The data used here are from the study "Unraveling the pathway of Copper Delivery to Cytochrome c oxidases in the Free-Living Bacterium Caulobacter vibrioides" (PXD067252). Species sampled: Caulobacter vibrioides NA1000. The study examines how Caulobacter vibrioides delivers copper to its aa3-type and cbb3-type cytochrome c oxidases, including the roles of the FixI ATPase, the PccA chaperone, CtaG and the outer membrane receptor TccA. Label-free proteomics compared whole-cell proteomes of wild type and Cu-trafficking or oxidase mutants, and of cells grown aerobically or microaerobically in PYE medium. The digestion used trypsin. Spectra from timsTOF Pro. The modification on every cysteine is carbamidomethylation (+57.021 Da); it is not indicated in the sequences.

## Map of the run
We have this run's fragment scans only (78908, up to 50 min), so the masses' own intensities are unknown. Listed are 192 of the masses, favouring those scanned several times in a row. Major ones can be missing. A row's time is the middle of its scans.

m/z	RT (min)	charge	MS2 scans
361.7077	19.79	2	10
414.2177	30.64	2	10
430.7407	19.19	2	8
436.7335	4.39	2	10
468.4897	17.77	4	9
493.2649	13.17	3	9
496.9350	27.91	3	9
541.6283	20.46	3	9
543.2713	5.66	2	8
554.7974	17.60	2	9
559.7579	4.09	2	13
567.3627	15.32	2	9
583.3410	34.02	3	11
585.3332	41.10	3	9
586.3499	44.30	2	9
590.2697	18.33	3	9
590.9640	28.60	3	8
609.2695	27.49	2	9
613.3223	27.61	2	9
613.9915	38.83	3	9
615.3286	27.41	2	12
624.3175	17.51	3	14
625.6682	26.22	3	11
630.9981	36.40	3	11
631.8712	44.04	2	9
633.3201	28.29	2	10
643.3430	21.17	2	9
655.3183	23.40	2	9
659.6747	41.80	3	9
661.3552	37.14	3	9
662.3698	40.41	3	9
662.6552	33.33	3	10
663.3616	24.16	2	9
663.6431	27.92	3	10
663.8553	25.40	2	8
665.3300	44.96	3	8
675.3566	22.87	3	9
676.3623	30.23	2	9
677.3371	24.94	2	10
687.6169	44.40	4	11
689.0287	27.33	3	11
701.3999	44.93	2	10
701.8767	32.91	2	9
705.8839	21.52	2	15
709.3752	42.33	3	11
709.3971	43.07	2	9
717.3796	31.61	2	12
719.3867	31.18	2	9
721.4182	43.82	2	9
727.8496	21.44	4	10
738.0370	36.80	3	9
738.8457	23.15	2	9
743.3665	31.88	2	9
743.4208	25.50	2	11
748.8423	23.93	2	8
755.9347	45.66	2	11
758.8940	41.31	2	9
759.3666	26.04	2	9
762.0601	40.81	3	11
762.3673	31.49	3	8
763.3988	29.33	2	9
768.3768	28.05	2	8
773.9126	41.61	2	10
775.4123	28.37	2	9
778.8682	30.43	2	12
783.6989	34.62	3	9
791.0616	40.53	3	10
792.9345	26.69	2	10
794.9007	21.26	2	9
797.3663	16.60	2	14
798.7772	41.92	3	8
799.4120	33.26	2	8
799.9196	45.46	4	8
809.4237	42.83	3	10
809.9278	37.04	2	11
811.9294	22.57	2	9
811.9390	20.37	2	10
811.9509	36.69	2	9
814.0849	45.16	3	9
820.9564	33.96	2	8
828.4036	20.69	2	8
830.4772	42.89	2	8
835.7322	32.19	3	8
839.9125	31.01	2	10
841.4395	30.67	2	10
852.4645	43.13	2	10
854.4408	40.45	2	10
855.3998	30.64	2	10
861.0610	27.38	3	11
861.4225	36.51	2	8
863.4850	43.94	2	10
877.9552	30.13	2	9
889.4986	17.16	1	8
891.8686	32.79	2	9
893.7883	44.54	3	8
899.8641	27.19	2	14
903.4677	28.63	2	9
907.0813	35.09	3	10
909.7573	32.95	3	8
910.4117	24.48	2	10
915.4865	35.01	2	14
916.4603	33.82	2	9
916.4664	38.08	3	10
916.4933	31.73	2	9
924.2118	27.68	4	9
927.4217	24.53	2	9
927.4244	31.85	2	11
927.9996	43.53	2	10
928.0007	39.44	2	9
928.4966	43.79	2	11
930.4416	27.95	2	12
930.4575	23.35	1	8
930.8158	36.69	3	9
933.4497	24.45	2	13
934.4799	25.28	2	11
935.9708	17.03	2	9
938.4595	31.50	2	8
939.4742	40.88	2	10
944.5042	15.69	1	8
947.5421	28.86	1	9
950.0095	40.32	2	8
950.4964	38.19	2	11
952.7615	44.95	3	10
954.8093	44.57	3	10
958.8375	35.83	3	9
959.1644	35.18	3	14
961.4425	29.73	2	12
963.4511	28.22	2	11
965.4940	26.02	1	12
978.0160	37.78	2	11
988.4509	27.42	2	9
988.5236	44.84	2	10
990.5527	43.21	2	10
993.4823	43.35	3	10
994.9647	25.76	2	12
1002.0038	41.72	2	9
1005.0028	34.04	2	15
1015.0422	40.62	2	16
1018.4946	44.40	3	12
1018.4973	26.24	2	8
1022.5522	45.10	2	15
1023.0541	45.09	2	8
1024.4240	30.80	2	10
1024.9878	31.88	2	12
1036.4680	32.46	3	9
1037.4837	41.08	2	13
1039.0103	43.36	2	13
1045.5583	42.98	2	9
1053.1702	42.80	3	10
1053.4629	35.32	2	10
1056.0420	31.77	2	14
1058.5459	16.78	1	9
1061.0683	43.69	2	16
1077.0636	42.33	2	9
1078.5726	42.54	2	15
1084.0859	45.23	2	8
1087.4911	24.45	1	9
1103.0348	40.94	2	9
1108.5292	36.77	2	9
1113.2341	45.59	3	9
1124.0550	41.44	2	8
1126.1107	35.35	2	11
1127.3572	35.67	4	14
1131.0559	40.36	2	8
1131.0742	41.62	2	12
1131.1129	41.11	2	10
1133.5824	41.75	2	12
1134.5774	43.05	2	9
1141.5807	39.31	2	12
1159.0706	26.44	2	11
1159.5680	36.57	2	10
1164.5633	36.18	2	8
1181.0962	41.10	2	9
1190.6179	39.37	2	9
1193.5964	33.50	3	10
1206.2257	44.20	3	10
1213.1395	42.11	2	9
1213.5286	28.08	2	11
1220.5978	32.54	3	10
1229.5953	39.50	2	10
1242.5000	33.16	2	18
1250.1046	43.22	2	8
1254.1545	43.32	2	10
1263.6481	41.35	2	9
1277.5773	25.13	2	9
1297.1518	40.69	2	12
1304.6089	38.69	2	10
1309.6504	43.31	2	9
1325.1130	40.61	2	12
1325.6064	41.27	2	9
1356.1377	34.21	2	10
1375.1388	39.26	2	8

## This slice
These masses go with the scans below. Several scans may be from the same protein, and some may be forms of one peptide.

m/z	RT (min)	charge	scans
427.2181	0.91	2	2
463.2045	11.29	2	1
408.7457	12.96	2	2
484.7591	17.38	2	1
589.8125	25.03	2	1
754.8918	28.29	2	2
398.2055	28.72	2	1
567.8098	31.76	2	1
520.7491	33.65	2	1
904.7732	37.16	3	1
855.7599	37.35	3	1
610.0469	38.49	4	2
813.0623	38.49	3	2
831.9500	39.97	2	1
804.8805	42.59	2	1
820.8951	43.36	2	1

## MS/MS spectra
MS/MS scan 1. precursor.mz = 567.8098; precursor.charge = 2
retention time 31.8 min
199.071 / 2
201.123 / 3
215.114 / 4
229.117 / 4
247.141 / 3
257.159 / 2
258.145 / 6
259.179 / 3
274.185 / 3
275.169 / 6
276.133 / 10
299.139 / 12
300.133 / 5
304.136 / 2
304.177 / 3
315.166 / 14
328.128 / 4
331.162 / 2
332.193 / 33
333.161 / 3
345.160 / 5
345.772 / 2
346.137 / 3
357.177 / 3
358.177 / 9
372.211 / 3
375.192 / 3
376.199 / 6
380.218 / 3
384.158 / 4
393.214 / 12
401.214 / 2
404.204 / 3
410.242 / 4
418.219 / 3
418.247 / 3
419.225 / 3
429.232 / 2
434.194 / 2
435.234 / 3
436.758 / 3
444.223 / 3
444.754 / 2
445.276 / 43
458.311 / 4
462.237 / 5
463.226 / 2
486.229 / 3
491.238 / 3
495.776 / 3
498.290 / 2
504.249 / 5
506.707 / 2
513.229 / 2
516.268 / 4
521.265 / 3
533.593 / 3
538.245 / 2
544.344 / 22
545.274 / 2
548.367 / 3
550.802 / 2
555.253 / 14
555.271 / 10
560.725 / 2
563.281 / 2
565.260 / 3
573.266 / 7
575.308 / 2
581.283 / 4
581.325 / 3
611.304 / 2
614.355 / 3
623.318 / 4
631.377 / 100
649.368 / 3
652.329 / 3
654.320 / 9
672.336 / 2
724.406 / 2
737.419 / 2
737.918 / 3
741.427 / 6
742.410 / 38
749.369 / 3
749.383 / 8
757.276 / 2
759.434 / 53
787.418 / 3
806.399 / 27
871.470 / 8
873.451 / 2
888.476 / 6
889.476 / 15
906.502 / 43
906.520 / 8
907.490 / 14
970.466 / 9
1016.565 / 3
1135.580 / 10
Peptide call: EVFQSVIGQK (99%)
Assignments: 201.123 a2, 229.117 b2, 247.141 VF internal, 257.159 y2-H2O, 258.145 y2-NH3, 275.169 y2, 276.133 FQ internal, 315.166 y3-NH3, 332.193 y3, 358.177 b3-H2O, 380.218 y7^2, 444.754 y8-H2O^2, 445.276 y4, 462.237 VFQS internal, 486.229 b4-H2O, 504.249 b4, 544.344 y5, 573.266 b5-H2O, 614.355 y6-NH3, 631.377 y6, 672.336 b6-H2O, 741.427 y7-H2O, 742.410 y7-NH3, 759.434 y7, 889.476 y8-NH3, 906.502 y8

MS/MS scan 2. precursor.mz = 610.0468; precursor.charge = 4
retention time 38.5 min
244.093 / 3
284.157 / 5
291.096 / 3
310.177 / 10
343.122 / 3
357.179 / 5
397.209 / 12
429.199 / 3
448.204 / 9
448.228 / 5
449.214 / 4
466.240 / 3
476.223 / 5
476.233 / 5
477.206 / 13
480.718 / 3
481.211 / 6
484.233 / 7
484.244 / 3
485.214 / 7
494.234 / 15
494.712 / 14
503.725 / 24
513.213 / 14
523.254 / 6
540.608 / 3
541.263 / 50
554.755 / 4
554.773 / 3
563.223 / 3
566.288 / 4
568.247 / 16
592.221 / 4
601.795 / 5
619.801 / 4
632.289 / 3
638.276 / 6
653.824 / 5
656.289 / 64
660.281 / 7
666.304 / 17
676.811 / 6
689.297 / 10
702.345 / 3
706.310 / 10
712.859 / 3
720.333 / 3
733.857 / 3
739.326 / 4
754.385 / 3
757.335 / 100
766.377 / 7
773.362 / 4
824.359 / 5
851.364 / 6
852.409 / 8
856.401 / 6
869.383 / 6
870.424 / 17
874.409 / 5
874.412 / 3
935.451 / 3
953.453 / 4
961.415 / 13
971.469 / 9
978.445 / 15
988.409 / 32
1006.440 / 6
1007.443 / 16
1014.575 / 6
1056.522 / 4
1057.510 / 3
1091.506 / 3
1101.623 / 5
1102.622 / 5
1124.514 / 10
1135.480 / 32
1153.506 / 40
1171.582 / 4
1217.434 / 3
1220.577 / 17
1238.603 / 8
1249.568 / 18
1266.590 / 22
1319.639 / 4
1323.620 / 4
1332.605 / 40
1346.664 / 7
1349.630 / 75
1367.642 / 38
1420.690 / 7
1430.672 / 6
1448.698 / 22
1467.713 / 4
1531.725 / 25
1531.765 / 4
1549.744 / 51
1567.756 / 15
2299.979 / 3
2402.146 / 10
Peptide call: QDIHPDYHFITVTLTDGSSYK (99%)
Assignments: 244.093 b2, 310.177 y2, 357.179 b3, 397.209 y3, 466.240 a4, 476.223 b4-H2O, 477.206 b4-NH3, 484.244 y4, 494.234 b4, 494.712 b8-H2O^2, 503.725 b8^2, 513.213 HPDY internal, 523.254 b13^3, 541.263 y5, 563.223 DYHF internal, 568.247 b9-H2O^2, 638.276 y6-H2O, 656.289 y6, 660.281 PDYHF internal, 689.297 b6-NH3, 706.310 b6, 733.857 b12^2, 739.326 y7-H2O, 757.335 y7, 773.362 PDYHFI internal, 851.364 b7-H2O, 852.409 y8-H2O, 869.383 b7, 870.424 y8, 953.453 y9-H2O, 971.469 y9, 978.445 a8, 1006.440 b8, 1153.506 b9, 1171.582 y11, 1238.603 a10, 1249.568 b10-NH3, 1266.590 b10, 1349.630 b11-H2O, 1367.642 b11, 1448.698 b12-H2O, 1549.744 b13-H2O, 1567.756 b13

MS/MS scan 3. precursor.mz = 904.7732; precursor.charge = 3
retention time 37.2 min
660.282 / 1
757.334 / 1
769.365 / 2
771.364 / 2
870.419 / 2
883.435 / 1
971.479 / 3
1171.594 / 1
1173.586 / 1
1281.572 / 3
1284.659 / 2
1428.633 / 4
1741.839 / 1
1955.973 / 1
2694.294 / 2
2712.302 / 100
Against scan 2, this peptide measures about 275.14 Da heavier. The peaks in common include scan 2's y7, y8, y9 and y11. Moved by the same mass: that scan's b4 to 769.365 (b6 here), b8 to 1281.572 (b10 here), b9 to 1428.633 (b11 here).
Peptide call: M(+15.99)KQDIHPDYHFITVTLTDGSSYK (90%)
Assignments: 757.334 y7, 769.365 b6, 771.364 b12^2, 870.419 y8, 883.435 parent-CH4SO^3, 971.479 y9, 1171.594 y11, 1281.572 b10, 1284.659 y12, 1428.633 b11, 1741.839 b14, 1955.973 b16, 2712.302 parent

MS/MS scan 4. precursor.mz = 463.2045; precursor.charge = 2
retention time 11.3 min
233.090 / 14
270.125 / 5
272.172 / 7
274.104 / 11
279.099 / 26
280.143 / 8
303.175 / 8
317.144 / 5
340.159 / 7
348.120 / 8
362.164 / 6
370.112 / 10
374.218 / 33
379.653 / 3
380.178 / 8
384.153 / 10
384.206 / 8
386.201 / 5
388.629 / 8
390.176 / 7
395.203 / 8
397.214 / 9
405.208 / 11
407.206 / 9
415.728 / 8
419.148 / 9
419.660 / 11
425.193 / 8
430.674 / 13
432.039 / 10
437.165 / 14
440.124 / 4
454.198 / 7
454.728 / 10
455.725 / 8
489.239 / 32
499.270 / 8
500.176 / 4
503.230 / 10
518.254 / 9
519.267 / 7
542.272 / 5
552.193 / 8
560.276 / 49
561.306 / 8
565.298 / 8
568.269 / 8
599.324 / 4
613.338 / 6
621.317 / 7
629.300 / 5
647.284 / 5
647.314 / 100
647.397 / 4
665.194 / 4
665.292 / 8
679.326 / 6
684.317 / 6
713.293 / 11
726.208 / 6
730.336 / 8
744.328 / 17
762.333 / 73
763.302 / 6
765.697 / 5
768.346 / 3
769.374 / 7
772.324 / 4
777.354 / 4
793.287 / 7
Peptide call: YDSADAQR (99%)
Assignments: 274.104 DSA internal, 279.099 b2, 303.175 y2, 348.120 b3-H2O, 374.218 y3, 437.165 b4, 454.198 parent-H2O^2, 489.239 y4, 542.272 y5-H2O, 552.193 b5, 560.276 y5, 629.300 y6-H2O, 647.314 y6, 744.328 y7-H2O, 762.333 y7

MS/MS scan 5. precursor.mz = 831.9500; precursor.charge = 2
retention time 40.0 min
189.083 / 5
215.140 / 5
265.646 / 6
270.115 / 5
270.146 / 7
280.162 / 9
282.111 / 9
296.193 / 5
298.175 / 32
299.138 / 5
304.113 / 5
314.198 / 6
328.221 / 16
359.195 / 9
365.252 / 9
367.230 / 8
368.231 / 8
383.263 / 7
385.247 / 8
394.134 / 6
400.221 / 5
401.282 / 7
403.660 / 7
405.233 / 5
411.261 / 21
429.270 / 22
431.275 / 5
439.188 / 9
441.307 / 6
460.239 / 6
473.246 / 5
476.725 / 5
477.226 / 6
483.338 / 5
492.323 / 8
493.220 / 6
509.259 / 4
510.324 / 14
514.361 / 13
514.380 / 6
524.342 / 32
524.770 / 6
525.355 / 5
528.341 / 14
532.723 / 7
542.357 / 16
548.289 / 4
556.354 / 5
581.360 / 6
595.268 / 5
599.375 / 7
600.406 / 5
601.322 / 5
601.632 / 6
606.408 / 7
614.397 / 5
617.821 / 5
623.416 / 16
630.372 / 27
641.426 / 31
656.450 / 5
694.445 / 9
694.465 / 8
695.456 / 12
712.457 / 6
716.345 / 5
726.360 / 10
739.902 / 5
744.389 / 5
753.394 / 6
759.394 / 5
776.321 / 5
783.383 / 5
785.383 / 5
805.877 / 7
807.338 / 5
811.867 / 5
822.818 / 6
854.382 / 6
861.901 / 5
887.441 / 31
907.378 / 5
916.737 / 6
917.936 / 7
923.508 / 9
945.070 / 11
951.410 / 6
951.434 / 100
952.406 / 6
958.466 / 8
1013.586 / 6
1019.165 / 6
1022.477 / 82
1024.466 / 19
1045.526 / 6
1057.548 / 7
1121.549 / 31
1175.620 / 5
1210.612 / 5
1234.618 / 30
Peptide call: LTTILVAPLM(+15.99)TCSAR (99%)
Assignments: 215.140 b2, 298.175 b3-H2O, 328.221 TIL internal, 411.261 b4-H2O, 429.270 b4, 493.220 y4, 514.361 a5, 524.342 b5-H2O, 542.357 b5, 617.821 y11^2, 623.416 b6-H2O, 641.426 b6, 694.445 b7-H2O, 712.457 b7, 854.382 y7, 887.441 y8-CH4SO, 951.434 y8, 1022.477 y9, 1057.548 y10-CH4SO, 1121.549 y10, 1234.618 y11

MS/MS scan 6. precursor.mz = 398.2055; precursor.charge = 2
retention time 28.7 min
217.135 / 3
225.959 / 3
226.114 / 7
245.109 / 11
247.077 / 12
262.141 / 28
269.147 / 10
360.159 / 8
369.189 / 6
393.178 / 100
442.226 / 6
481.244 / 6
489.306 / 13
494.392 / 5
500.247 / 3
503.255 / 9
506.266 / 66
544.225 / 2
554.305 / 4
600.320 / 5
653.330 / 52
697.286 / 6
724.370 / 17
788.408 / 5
Peptide call: AAFLMDK (99%)
Assignments: 245.109 y2-NH3, 247.077 MD internal, 262.141 y2, 360.159 LMD internal, 393.178 y3, 506.266 y4, 653.330 y5, 724.370 y6

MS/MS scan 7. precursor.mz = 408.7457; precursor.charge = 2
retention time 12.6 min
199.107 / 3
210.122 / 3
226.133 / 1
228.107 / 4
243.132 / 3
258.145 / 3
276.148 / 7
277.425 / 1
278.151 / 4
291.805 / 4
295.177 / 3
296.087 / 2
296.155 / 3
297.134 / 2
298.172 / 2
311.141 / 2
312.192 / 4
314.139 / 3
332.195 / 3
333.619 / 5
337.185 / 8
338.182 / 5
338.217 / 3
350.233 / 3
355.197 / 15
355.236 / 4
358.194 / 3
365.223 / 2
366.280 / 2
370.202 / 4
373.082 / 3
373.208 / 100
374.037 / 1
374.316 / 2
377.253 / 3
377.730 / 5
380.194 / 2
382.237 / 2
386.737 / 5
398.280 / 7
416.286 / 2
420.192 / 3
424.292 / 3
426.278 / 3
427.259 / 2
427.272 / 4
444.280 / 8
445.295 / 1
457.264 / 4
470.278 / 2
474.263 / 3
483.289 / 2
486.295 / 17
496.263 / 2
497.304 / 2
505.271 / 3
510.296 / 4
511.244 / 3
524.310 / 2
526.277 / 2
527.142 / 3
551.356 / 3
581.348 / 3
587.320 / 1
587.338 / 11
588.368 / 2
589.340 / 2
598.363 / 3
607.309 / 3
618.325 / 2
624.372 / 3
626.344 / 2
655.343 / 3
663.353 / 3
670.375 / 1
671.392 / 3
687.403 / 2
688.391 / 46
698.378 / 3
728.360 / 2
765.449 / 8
Peptide call: KTTLPEK (99%)
Assignments: 258.145 y2-H2O, 312.192 TLP internal, 355.197 y3-H2O, 373.208 y3, 416.286 a4, 444.280 b4, 486.295 y4, 524.310 b5-NH3, 587.338 y5, 670.375 b6, 688.391 y6

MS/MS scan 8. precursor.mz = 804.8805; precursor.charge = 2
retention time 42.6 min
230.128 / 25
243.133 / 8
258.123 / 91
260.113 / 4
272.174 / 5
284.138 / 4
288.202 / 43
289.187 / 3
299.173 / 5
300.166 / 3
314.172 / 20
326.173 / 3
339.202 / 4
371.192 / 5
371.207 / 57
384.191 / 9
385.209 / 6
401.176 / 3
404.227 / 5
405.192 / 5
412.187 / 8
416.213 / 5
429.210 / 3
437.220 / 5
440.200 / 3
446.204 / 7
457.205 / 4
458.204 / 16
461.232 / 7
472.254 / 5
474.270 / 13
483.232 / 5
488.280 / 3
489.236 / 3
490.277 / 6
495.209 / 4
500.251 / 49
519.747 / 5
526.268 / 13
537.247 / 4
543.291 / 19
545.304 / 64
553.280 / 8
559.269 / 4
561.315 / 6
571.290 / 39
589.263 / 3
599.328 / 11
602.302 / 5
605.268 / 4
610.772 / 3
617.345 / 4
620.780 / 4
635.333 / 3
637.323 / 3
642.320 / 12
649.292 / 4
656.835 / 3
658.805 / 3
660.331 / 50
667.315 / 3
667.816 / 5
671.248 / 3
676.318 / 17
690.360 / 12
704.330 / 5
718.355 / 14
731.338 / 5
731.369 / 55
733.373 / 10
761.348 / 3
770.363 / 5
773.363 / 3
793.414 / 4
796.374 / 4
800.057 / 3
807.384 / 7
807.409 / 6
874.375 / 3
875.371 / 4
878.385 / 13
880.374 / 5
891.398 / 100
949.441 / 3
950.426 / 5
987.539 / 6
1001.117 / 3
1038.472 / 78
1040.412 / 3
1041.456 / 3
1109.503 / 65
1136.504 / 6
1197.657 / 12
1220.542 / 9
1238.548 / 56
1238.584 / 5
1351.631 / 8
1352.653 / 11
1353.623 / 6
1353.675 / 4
Peptide call: AWLEAFCADAADLR (99%)
Assignments: 230.128 a2, 243.133 LE internal, 258.123 b2, 288.202 y2, 314.172 LEA internal, 371.192 AADL internal, 371.207 b3, 429.210 WLE internal, 446.204 y8^2, 472.254 a4, 474.270 y4, 500.251 b4, 543.291 a5, 545.304 y5, 553.280 b5-H2O, 571.290 b5, 610.772 y11-H2O^2, 642.320 y6-H2O, 660.331 y6, 667.315 y12-H2O^2, 667.816 y12-H2O^2 isotope, 676.318 y12^2, 690.360 a6, 718.355 b6, 731.369 y7, 874.375 y8-NH3, 878.385 b7, 891.398 y8, 1038.472 y9, 1109.503 y10, 1220.542 y11-H2O, 1238.548 y11, 1351.631 y12

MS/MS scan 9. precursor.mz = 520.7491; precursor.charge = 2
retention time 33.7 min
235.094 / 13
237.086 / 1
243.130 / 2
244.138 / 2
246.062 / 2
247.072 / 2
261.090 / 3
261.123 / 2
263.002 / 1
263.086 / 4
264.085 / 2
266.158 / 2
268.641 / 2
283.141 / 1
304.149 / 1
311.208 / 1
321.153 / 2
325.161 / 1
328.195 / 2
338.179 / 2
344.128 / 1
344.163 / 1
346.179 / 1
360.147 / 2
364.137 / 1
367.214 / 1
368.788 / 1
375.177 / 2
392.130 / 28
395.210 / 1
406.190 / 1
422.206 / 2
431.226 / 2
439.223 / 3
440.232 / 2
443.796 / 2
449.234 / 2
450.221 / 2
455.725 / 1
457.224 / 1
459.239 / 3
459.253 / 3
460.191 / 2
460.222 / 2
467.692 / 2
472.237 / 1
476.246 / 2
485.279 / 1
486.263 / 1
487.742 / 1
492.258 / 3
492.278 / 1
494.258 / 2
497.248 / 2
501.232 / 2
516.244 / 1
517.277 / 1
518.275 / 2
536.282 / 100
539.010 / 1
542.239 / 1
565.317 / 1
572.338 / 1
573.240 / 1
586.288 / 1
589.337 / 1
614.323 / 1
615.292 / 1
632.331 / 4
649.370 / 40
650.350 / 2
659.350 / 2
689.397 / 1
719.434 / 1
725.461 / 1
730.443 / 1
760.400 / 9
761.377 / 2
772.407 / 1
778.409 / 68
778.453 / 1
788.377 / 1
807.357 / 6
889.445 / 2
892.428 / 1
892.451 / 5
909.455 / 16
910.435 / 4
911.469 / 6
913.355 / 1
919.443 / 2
Peptide call: MMELPTYR (99%)
Assignments: 235.094 a2, 261.090 ME internal, 263.086 b2, 268.641 y4^2, 321.153 y2-NH3, 338.179 y2, 364.137 a3, 392.130 b3, 422.206 y3-NH3, 439.223 y3, 518.275 y4-H2O, 536.282 y4, 632.331 y5-NH3, 649.370 y5, 760.400 y6-H2O, 761.377 y6-NH3, 778.409 y6, 892.428 y7-NH3, 909.455 y7

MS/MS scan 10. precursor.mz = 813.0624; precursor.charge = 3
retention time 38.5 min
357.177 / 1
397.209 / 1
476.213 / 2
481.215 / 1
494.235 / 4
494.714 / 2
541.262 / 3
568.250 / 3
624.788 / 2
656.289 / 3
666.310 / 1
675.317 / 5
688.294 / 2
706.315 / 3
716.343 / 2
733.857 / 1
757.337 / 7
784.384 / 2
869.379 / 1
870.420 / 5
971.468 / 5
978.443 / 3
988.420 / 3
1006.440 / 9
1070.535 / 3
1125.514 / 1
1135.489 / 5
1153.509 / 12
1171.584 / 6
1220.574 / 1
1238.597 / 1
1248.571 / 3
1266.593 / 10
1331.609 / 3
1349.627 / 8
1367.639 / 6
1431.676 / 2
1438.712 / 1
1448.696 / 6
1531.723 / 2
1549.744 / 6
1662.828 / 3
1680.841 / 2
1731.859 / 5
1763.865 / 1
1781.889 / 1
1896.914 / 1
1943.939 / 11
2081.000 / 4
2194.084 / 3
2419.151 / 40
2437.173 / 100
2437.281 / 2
Same neutral mass as scan 2, at another charge and at about the same time. The peaks in common include that scan's b12^2, y3, y5, y6, y7, y8, y9 and y11.
Peptide call: QDIHPDYHFITVTLTDGSSYK (98%)
Assignments: 357.177 b3, 397.209 y3, 494.235 b4, 494.714 b8-H2O^2, 541.262 y5, 568.250 b9-H2O^2, 624.788 b10-H2O^2, 656.289 y6, 675.317 b11-H2O^2, 706.315 b6, 733.857 b12^2, 757.337 y7, 784.384 b13^2, 869.379 b7, 870.420 y8, 971.468 y9, 978.443 a8, 988.420 b8-H2O, 1006.440 b8, 1070.535 y10, 1125.514 a9, 1135.489 b9-H2O, 1153.509 b9, 1171.584 y11, 1238.597 a10, 1248.571 b10-H2O, 1266.593 b10, 1349.627 b11-H2O, 1367.639 b11, 1448.696 b12-H2O, 1549.744 b13-H2O, 1662.828 b14-H2O, 1680.841 b14, 1731.859 y15, 1763.865 b15-H2O, 1781.889 b15, 1896.914 b16, 1943.939 y17, 2081.000 y18, 2194.084 y19, 2437.173 parent

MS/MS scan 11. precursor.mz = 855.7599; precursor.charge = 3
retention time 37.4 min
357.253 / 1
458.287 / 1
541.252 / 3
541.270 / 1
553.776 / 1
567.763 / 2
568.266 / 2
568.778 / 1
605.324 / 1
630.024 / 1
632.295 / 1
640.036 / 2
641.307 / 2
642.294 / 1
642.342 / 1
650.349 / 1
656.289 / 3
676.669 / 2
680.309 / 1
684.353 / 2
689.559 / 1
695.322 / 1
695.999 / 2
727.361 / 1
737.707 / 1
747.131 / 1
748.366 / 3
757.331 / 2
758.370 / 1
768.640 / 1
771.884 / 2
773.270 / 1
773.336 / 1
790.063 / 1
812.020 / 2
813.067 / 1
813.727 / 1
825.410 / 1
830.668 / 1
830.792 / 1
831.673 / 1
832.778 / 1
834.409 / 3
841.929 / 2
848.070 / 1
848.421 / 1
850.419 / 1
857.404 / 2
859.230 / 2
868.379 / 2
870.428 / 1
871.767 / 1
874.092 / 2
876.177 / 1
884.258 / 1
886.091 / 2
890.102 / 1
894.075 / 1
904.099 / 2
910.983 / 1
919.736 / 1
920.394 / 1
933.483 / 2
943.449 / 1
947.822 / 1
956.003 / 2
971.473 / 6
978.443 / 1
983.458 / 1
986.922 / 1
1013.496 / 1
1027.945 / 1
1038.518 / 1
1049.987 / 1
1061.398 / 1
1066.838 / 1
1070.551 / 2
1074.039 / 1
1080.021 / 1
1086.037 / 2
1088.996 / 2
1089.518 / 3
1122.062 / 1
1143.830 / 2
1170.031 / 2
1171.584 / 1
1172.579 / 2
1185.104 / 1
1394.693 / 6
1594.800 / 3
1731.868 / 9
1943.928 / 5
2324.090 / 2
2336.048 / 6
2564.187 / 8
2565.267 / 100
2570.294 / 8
Against scan 10, this peptide measures about 128.09 Da heavier. Shared peaks include scan 10's y6, y7, y8, y9, y10, y11, y15 and y17. Shifted by that mass, divided by the ion's charge: that scan's b6 to 834.409 (b7 here), b10 to 1394.693 (b11 here), b13^2 to 848.421 (b14^2 here).
Peptide call: KQDIHPDYHFITVTLTDGSSYK (99%)
Assignments: 541.270 y5, 567.763 b9^2, 568.266 b9^2 isotope, 632.295 b10-H2O^2, 641.307 b10^2, 656.289 y6, 748.366 b12^2, 757.331 y7, 834.409 b7, 848.421 b14^2, 870.428 y8, 971.473 y9, 1070.551 y10, 1171.584 y11, 1394.693 b11, 1594.800 b13, 1731.868 y15, 1943.928 y17, 2565.267 parent

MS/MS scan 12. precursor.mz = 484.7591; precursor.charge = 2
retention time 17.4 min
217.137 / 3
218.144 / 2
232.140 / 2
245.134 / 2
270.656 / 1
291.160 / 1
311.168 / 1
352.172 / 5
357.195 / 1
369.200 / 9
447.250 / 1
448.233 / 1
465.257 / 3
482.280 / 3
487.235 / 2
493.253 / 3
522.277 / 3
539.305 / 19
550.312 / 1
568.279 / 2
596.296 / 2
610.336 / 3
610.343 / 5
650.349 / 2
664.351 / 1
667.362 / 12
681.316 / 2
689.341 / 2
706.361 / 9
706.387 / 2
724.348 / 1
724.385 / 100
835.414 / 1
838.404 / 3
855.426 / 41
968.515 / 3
Peptide call: IMGGAGLHGR (99%)
Assignments: 217.137 a2, 232.140 y2, 245.134 b2, 352.172 y3-NH3, 369.200 y3, 465.257 y4-NH3, 482.280 y4, 487.235 b6, 522.277 y5-NH3, 539.305 y5, 610.343 y6, 667.362 y7, 724.385 y8, 838.404 y9-NH3, 855.426 y9, 968.515 parent

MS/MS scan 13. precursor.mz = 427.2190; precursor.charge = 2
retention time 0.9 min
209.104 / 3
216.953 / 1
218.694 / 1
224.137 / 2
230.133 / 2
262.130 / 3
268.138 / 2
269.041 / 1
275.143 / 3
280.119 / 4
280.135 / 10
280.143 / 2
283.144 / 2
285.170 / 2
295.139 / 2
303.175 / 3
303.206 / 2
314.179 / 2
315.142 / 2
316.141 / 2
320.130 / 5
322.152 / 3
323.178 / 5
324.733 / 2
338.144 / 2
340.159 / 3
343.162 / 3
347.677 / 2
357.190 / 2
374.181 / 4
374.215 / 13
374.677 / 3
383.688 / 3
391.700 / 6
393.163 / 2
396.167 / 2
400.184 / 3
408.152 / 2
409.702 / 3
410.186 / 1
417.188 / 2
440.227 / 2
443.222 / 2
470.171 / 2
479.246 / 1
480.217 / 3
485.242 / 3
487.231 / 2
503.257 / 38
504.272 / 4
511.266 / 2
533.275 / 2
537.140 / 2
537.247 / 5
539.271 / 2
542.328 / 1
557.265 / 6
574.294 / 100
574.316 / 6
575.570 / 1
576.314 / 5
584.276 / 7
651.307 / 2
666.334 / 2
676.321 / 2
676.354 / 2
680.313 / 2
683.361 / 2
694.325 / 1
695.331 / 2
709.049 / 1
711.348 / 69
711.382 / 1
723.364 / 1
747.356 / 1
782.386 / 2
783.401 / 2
Peptide call: AAHAEAQR (99%)
Assignments: 209.104 AH internal, 262.130 b3-H2O, 280.143 b3, 303.175 y2, 338.144 HAE internal, 340.159 b7^2, 357.190 y3-NH3, 374.215 y3, 391.700 y7^2, 400.184 AEAQ internal, 480.217 b5, 485.242 y4-H2O, 503.257 y4, 557.265 y5-NH3, 574.294 y5, 694.325 y6-NH3, 711.348 y6, 782.386 y7

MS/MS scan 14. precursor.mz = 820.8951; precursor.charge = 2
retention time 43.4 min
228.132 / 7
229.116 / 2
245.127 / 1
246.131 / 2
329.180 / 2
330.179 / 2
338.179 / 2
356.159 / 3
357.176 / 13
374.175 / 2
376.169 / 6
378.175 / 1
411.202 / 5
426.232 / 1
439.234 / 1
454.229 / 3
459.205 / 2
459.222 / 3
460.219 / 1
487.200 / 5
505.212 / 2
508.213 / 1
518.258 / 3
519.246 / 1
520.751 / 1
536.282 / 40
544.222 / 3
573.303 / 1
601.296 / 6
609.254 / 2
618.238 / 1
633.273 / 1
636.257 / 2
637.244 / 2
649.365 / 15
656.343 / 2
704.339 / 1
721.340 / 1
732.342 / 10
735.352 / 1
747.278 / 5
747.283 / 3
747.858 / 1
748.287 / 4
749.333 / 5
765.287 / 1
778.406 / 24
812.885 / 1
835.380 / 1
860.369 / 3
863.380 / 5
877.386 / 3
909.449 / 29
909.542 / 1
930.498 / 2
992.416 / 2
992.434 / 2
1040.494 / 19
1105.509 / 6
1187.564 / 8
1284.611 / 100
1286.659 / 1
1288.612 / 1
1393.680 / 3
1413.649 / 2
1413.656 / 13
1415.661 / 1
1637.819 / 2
Compared with scan 9, the neutral mass is about 600.29 Da heavier. Recurring here: scan 9's y2, y3, y4, y5, y6 and y7. Shifted by that mass: that scan's b2 to 863.380 (b8 here), b3 to 992.416 (b9 here).
Peptide call: GAVEPFMMELPTYR (99%)
Assignments: 228.132 b3, 245.127 PF internal, 329.180 a4, 338.179 y2, 357.176 b4, 374.175 MEL internal, 376.169 PFM internal, 426.232 a5, 439.234 y3, 454.229 b5, 505.212 EPFM internal, 519.246 y4-NH3, 520.751 y8^2, 536.282 y4, 573.303 a6, 601.296 b6, 649.365 y5, 704.339 a7, 732.342 b7, 747.858 y12-H2O^2, 749.333 PFMMEL internal, 778.406 y6, 835.380 a8, 863.380 b8, 909.449 y7, 992.416 b9, 1040.494 y8, 1105.509 b10, 1187.564 y9, 1284.611 y10, 1413.656 y11

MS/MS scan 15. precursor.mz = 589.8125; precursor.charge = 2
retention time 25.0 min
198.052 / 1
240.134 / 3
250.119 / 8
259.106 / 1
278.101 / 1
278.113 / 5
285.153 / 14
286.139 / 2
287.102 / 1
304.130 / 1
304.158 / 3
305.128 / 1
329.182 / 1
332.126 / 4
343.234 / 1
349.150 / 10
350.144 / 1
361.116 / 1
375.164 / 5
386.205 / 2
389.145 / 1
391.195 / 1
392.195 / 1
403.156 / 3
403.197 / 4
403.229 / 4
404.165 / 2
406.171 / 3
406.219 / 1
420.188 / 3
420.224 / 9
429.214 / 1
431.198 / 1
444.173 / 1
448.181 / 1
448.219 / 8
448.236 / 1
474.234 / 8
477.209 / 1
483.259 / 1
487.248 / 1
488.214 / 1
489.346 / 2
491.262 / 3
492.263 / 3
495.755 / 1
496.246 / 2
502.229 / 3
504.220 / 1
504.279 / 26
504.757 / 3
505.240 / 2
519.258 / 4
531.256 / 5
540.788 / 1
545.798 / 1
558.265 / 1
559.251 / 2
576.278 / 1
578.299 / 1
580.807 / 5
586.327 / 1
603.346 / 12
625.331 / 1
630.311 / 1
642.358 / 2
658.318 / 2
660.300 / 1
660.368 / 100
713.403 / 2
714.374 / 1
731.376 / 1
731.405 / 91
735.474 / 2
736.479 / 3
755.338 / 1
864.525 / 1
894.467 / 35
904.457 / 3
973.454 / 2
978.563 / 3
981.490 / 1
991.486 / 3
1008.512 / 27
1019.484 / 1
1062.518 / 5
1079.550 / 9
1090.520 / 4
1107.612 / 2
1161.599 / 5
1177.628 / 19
Peptide call: VANYAGVTVER (99%)
Assignments: 250.119 NY-CO internal, 278.113 NY internal, 285.153 b3, 304.158 y2, 329.182 AGVT internal, 349.150 ANY internal, 386.205 y3-NH3, 391.195 YAGV internal, 403.229 y3, 406.171 NYAG internal, 420.188 ANYA internal, 420.224 a4, 431.198 b4-NH3, 448.219 b4, 487.248 y4-NH3, 491.262 a5, 495.755 y9-H2O^2, 496.246 y9-NH3^2, 502.229 b5-NH3, 504.279 y4, 504.757 y9^2, 519.258 b5, 558.265 b6-H2O, 559.251 b6-NH3, 576.278 b6, 580.807 parent-H2O^2, 586.327 y5-NH3, 603.346 y5, 642.358 y6-H2O, 658.318 b7-NH3, 660.368 y6, 713.403 y7-H2O, 714.374 y7-NH3, 731.405 y7, 894.467 y8, 991.486 y9-NH3, 1008.512 y9, 1062.518 y10-NH3, 1079.550 y10

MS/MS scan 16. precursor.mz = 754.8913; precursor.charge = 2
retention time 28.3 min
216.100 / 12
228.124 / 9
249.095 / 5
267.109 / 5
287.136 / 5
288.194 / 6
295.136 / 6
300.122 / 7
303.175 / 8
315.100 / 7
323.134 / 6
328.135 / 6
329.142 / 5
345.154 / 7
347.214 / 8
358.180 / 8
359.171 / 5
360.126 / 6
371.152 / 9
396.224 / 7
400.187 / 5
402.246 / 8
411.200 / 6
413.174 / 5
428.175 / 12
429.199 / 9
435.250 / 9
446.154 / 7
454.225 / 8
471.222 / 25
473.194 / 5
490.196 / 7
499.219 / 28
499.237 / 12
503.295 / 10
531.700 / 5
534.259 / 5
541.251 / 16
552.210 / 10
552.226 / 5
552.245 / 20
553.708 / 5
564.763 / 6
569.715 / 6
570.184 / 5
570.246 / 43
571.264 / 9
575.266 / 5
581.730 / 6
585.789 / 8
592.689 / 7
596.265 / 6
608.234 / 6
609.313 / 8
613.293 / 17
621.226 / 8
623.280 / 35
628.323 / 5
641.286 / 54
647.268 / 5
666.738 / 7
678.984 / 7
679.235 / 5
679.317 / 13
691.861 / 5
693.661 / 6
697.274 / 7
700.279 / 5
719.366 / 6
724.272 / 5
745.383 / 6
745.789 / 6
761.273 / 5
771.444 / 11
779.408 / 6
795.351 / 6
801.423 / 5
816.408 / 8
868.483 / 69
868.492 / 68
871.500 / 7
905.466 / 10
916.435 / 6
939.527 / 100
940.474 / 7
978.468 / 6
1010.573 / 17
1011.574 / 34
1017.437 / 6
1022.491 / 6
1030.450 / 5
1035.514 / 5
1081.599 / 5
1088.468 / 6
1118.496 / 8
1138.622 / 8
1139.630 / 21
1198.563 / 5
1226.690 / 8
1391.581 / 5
Peptide call: APDSGAAAPPVIDTAR (90%)
Assignments: 287.136 SGAA internal, 371.152 b4, 428.175 b5, 471.222 a6, 499.219 b6, 552.245 b7-H2O, 570.246 b7, 613.293 a8, 623.280 b8-H2O, 641.286 b8, 719.366 y15^2, 771.444 y7, 868.492 y8, 916.435 b11-H2O, 939.527 y9, 1010.573 y10, 1081.599 y11, 1138.622 y12

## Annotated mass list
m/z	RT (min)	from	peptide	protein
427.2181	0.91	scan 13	AAHAEAQR	Ferrous iron transport protein B (A0A0H3C5G5)
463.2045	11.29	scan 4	YDSADAQR	proB
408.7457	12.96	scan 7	KTTLPEK	proB
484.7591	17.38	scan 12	IMGGAGLHGR	Ferrous iron transport protein B (A0A0H3C5G5)
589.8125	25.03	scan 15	VANYAGVTVER	Ferrous iron transport protein B (A0A0H3C5G5)
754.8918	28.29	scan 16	APDSGAAAPPVIDTAR	Ferrous iron transport protein B (A0A0H3C5G5)
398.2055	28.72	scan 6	AAFLMDK	Ferrous iron transport protein B (A0A0H3C5G5)
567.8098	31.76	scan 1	EVFQSVIGQK	iolE
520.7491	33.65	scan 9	MMELPTYR	Ferrous iron transport protein B (A0A0H3C5G5)
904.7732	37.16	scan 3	M(+15.99)KQDIHPDYHFITVTLTDGSSYK	rpmE
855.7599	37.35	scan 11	KQDIHPDYHFITVTLTDGSSYK	rpmE
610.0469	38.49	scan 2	QDIHPDYHFITVTLTDGSSYK	rpmE
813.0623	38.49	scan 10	QDIHPDYHFITVTLTDGSSYK	rpmE
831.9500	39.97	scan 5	LTTILVAPLM(+15.99)TCSAR	Ferrous iron transport protein B (A0A0H3C5G5)
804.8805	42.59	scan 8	AWLEAFCADAADLR	proB
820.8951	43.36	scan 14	GAVEPFMMELPTYR	Ferrous iron transport protein B (A0A0H3C5G5)

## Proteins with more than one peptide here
- Scans 2, 3, 10 and 11: 3 peptides of Large ribosomal subunit protein bL31 (rpmE, B8H4M5). These scans cover residues 1-23 of its 76 residues.
- Scans 4, 7 and 8: 3 peptides of Glutamate 5-kinase (proB, B8GYI6). These scans cover residues 35-48, 75-81 and 340-347 of its 377 residues.
- Scans 5, 6, 9, 12, 13, 14, 15 and 16: 8 peptides of Ferrous iron transport protein B (CCNA_00749, A0A0H3C5G5). These scans cover residues 2-17, 42-52, 202-209, 325-341, 370-384 and 437-450 of its 631 residues.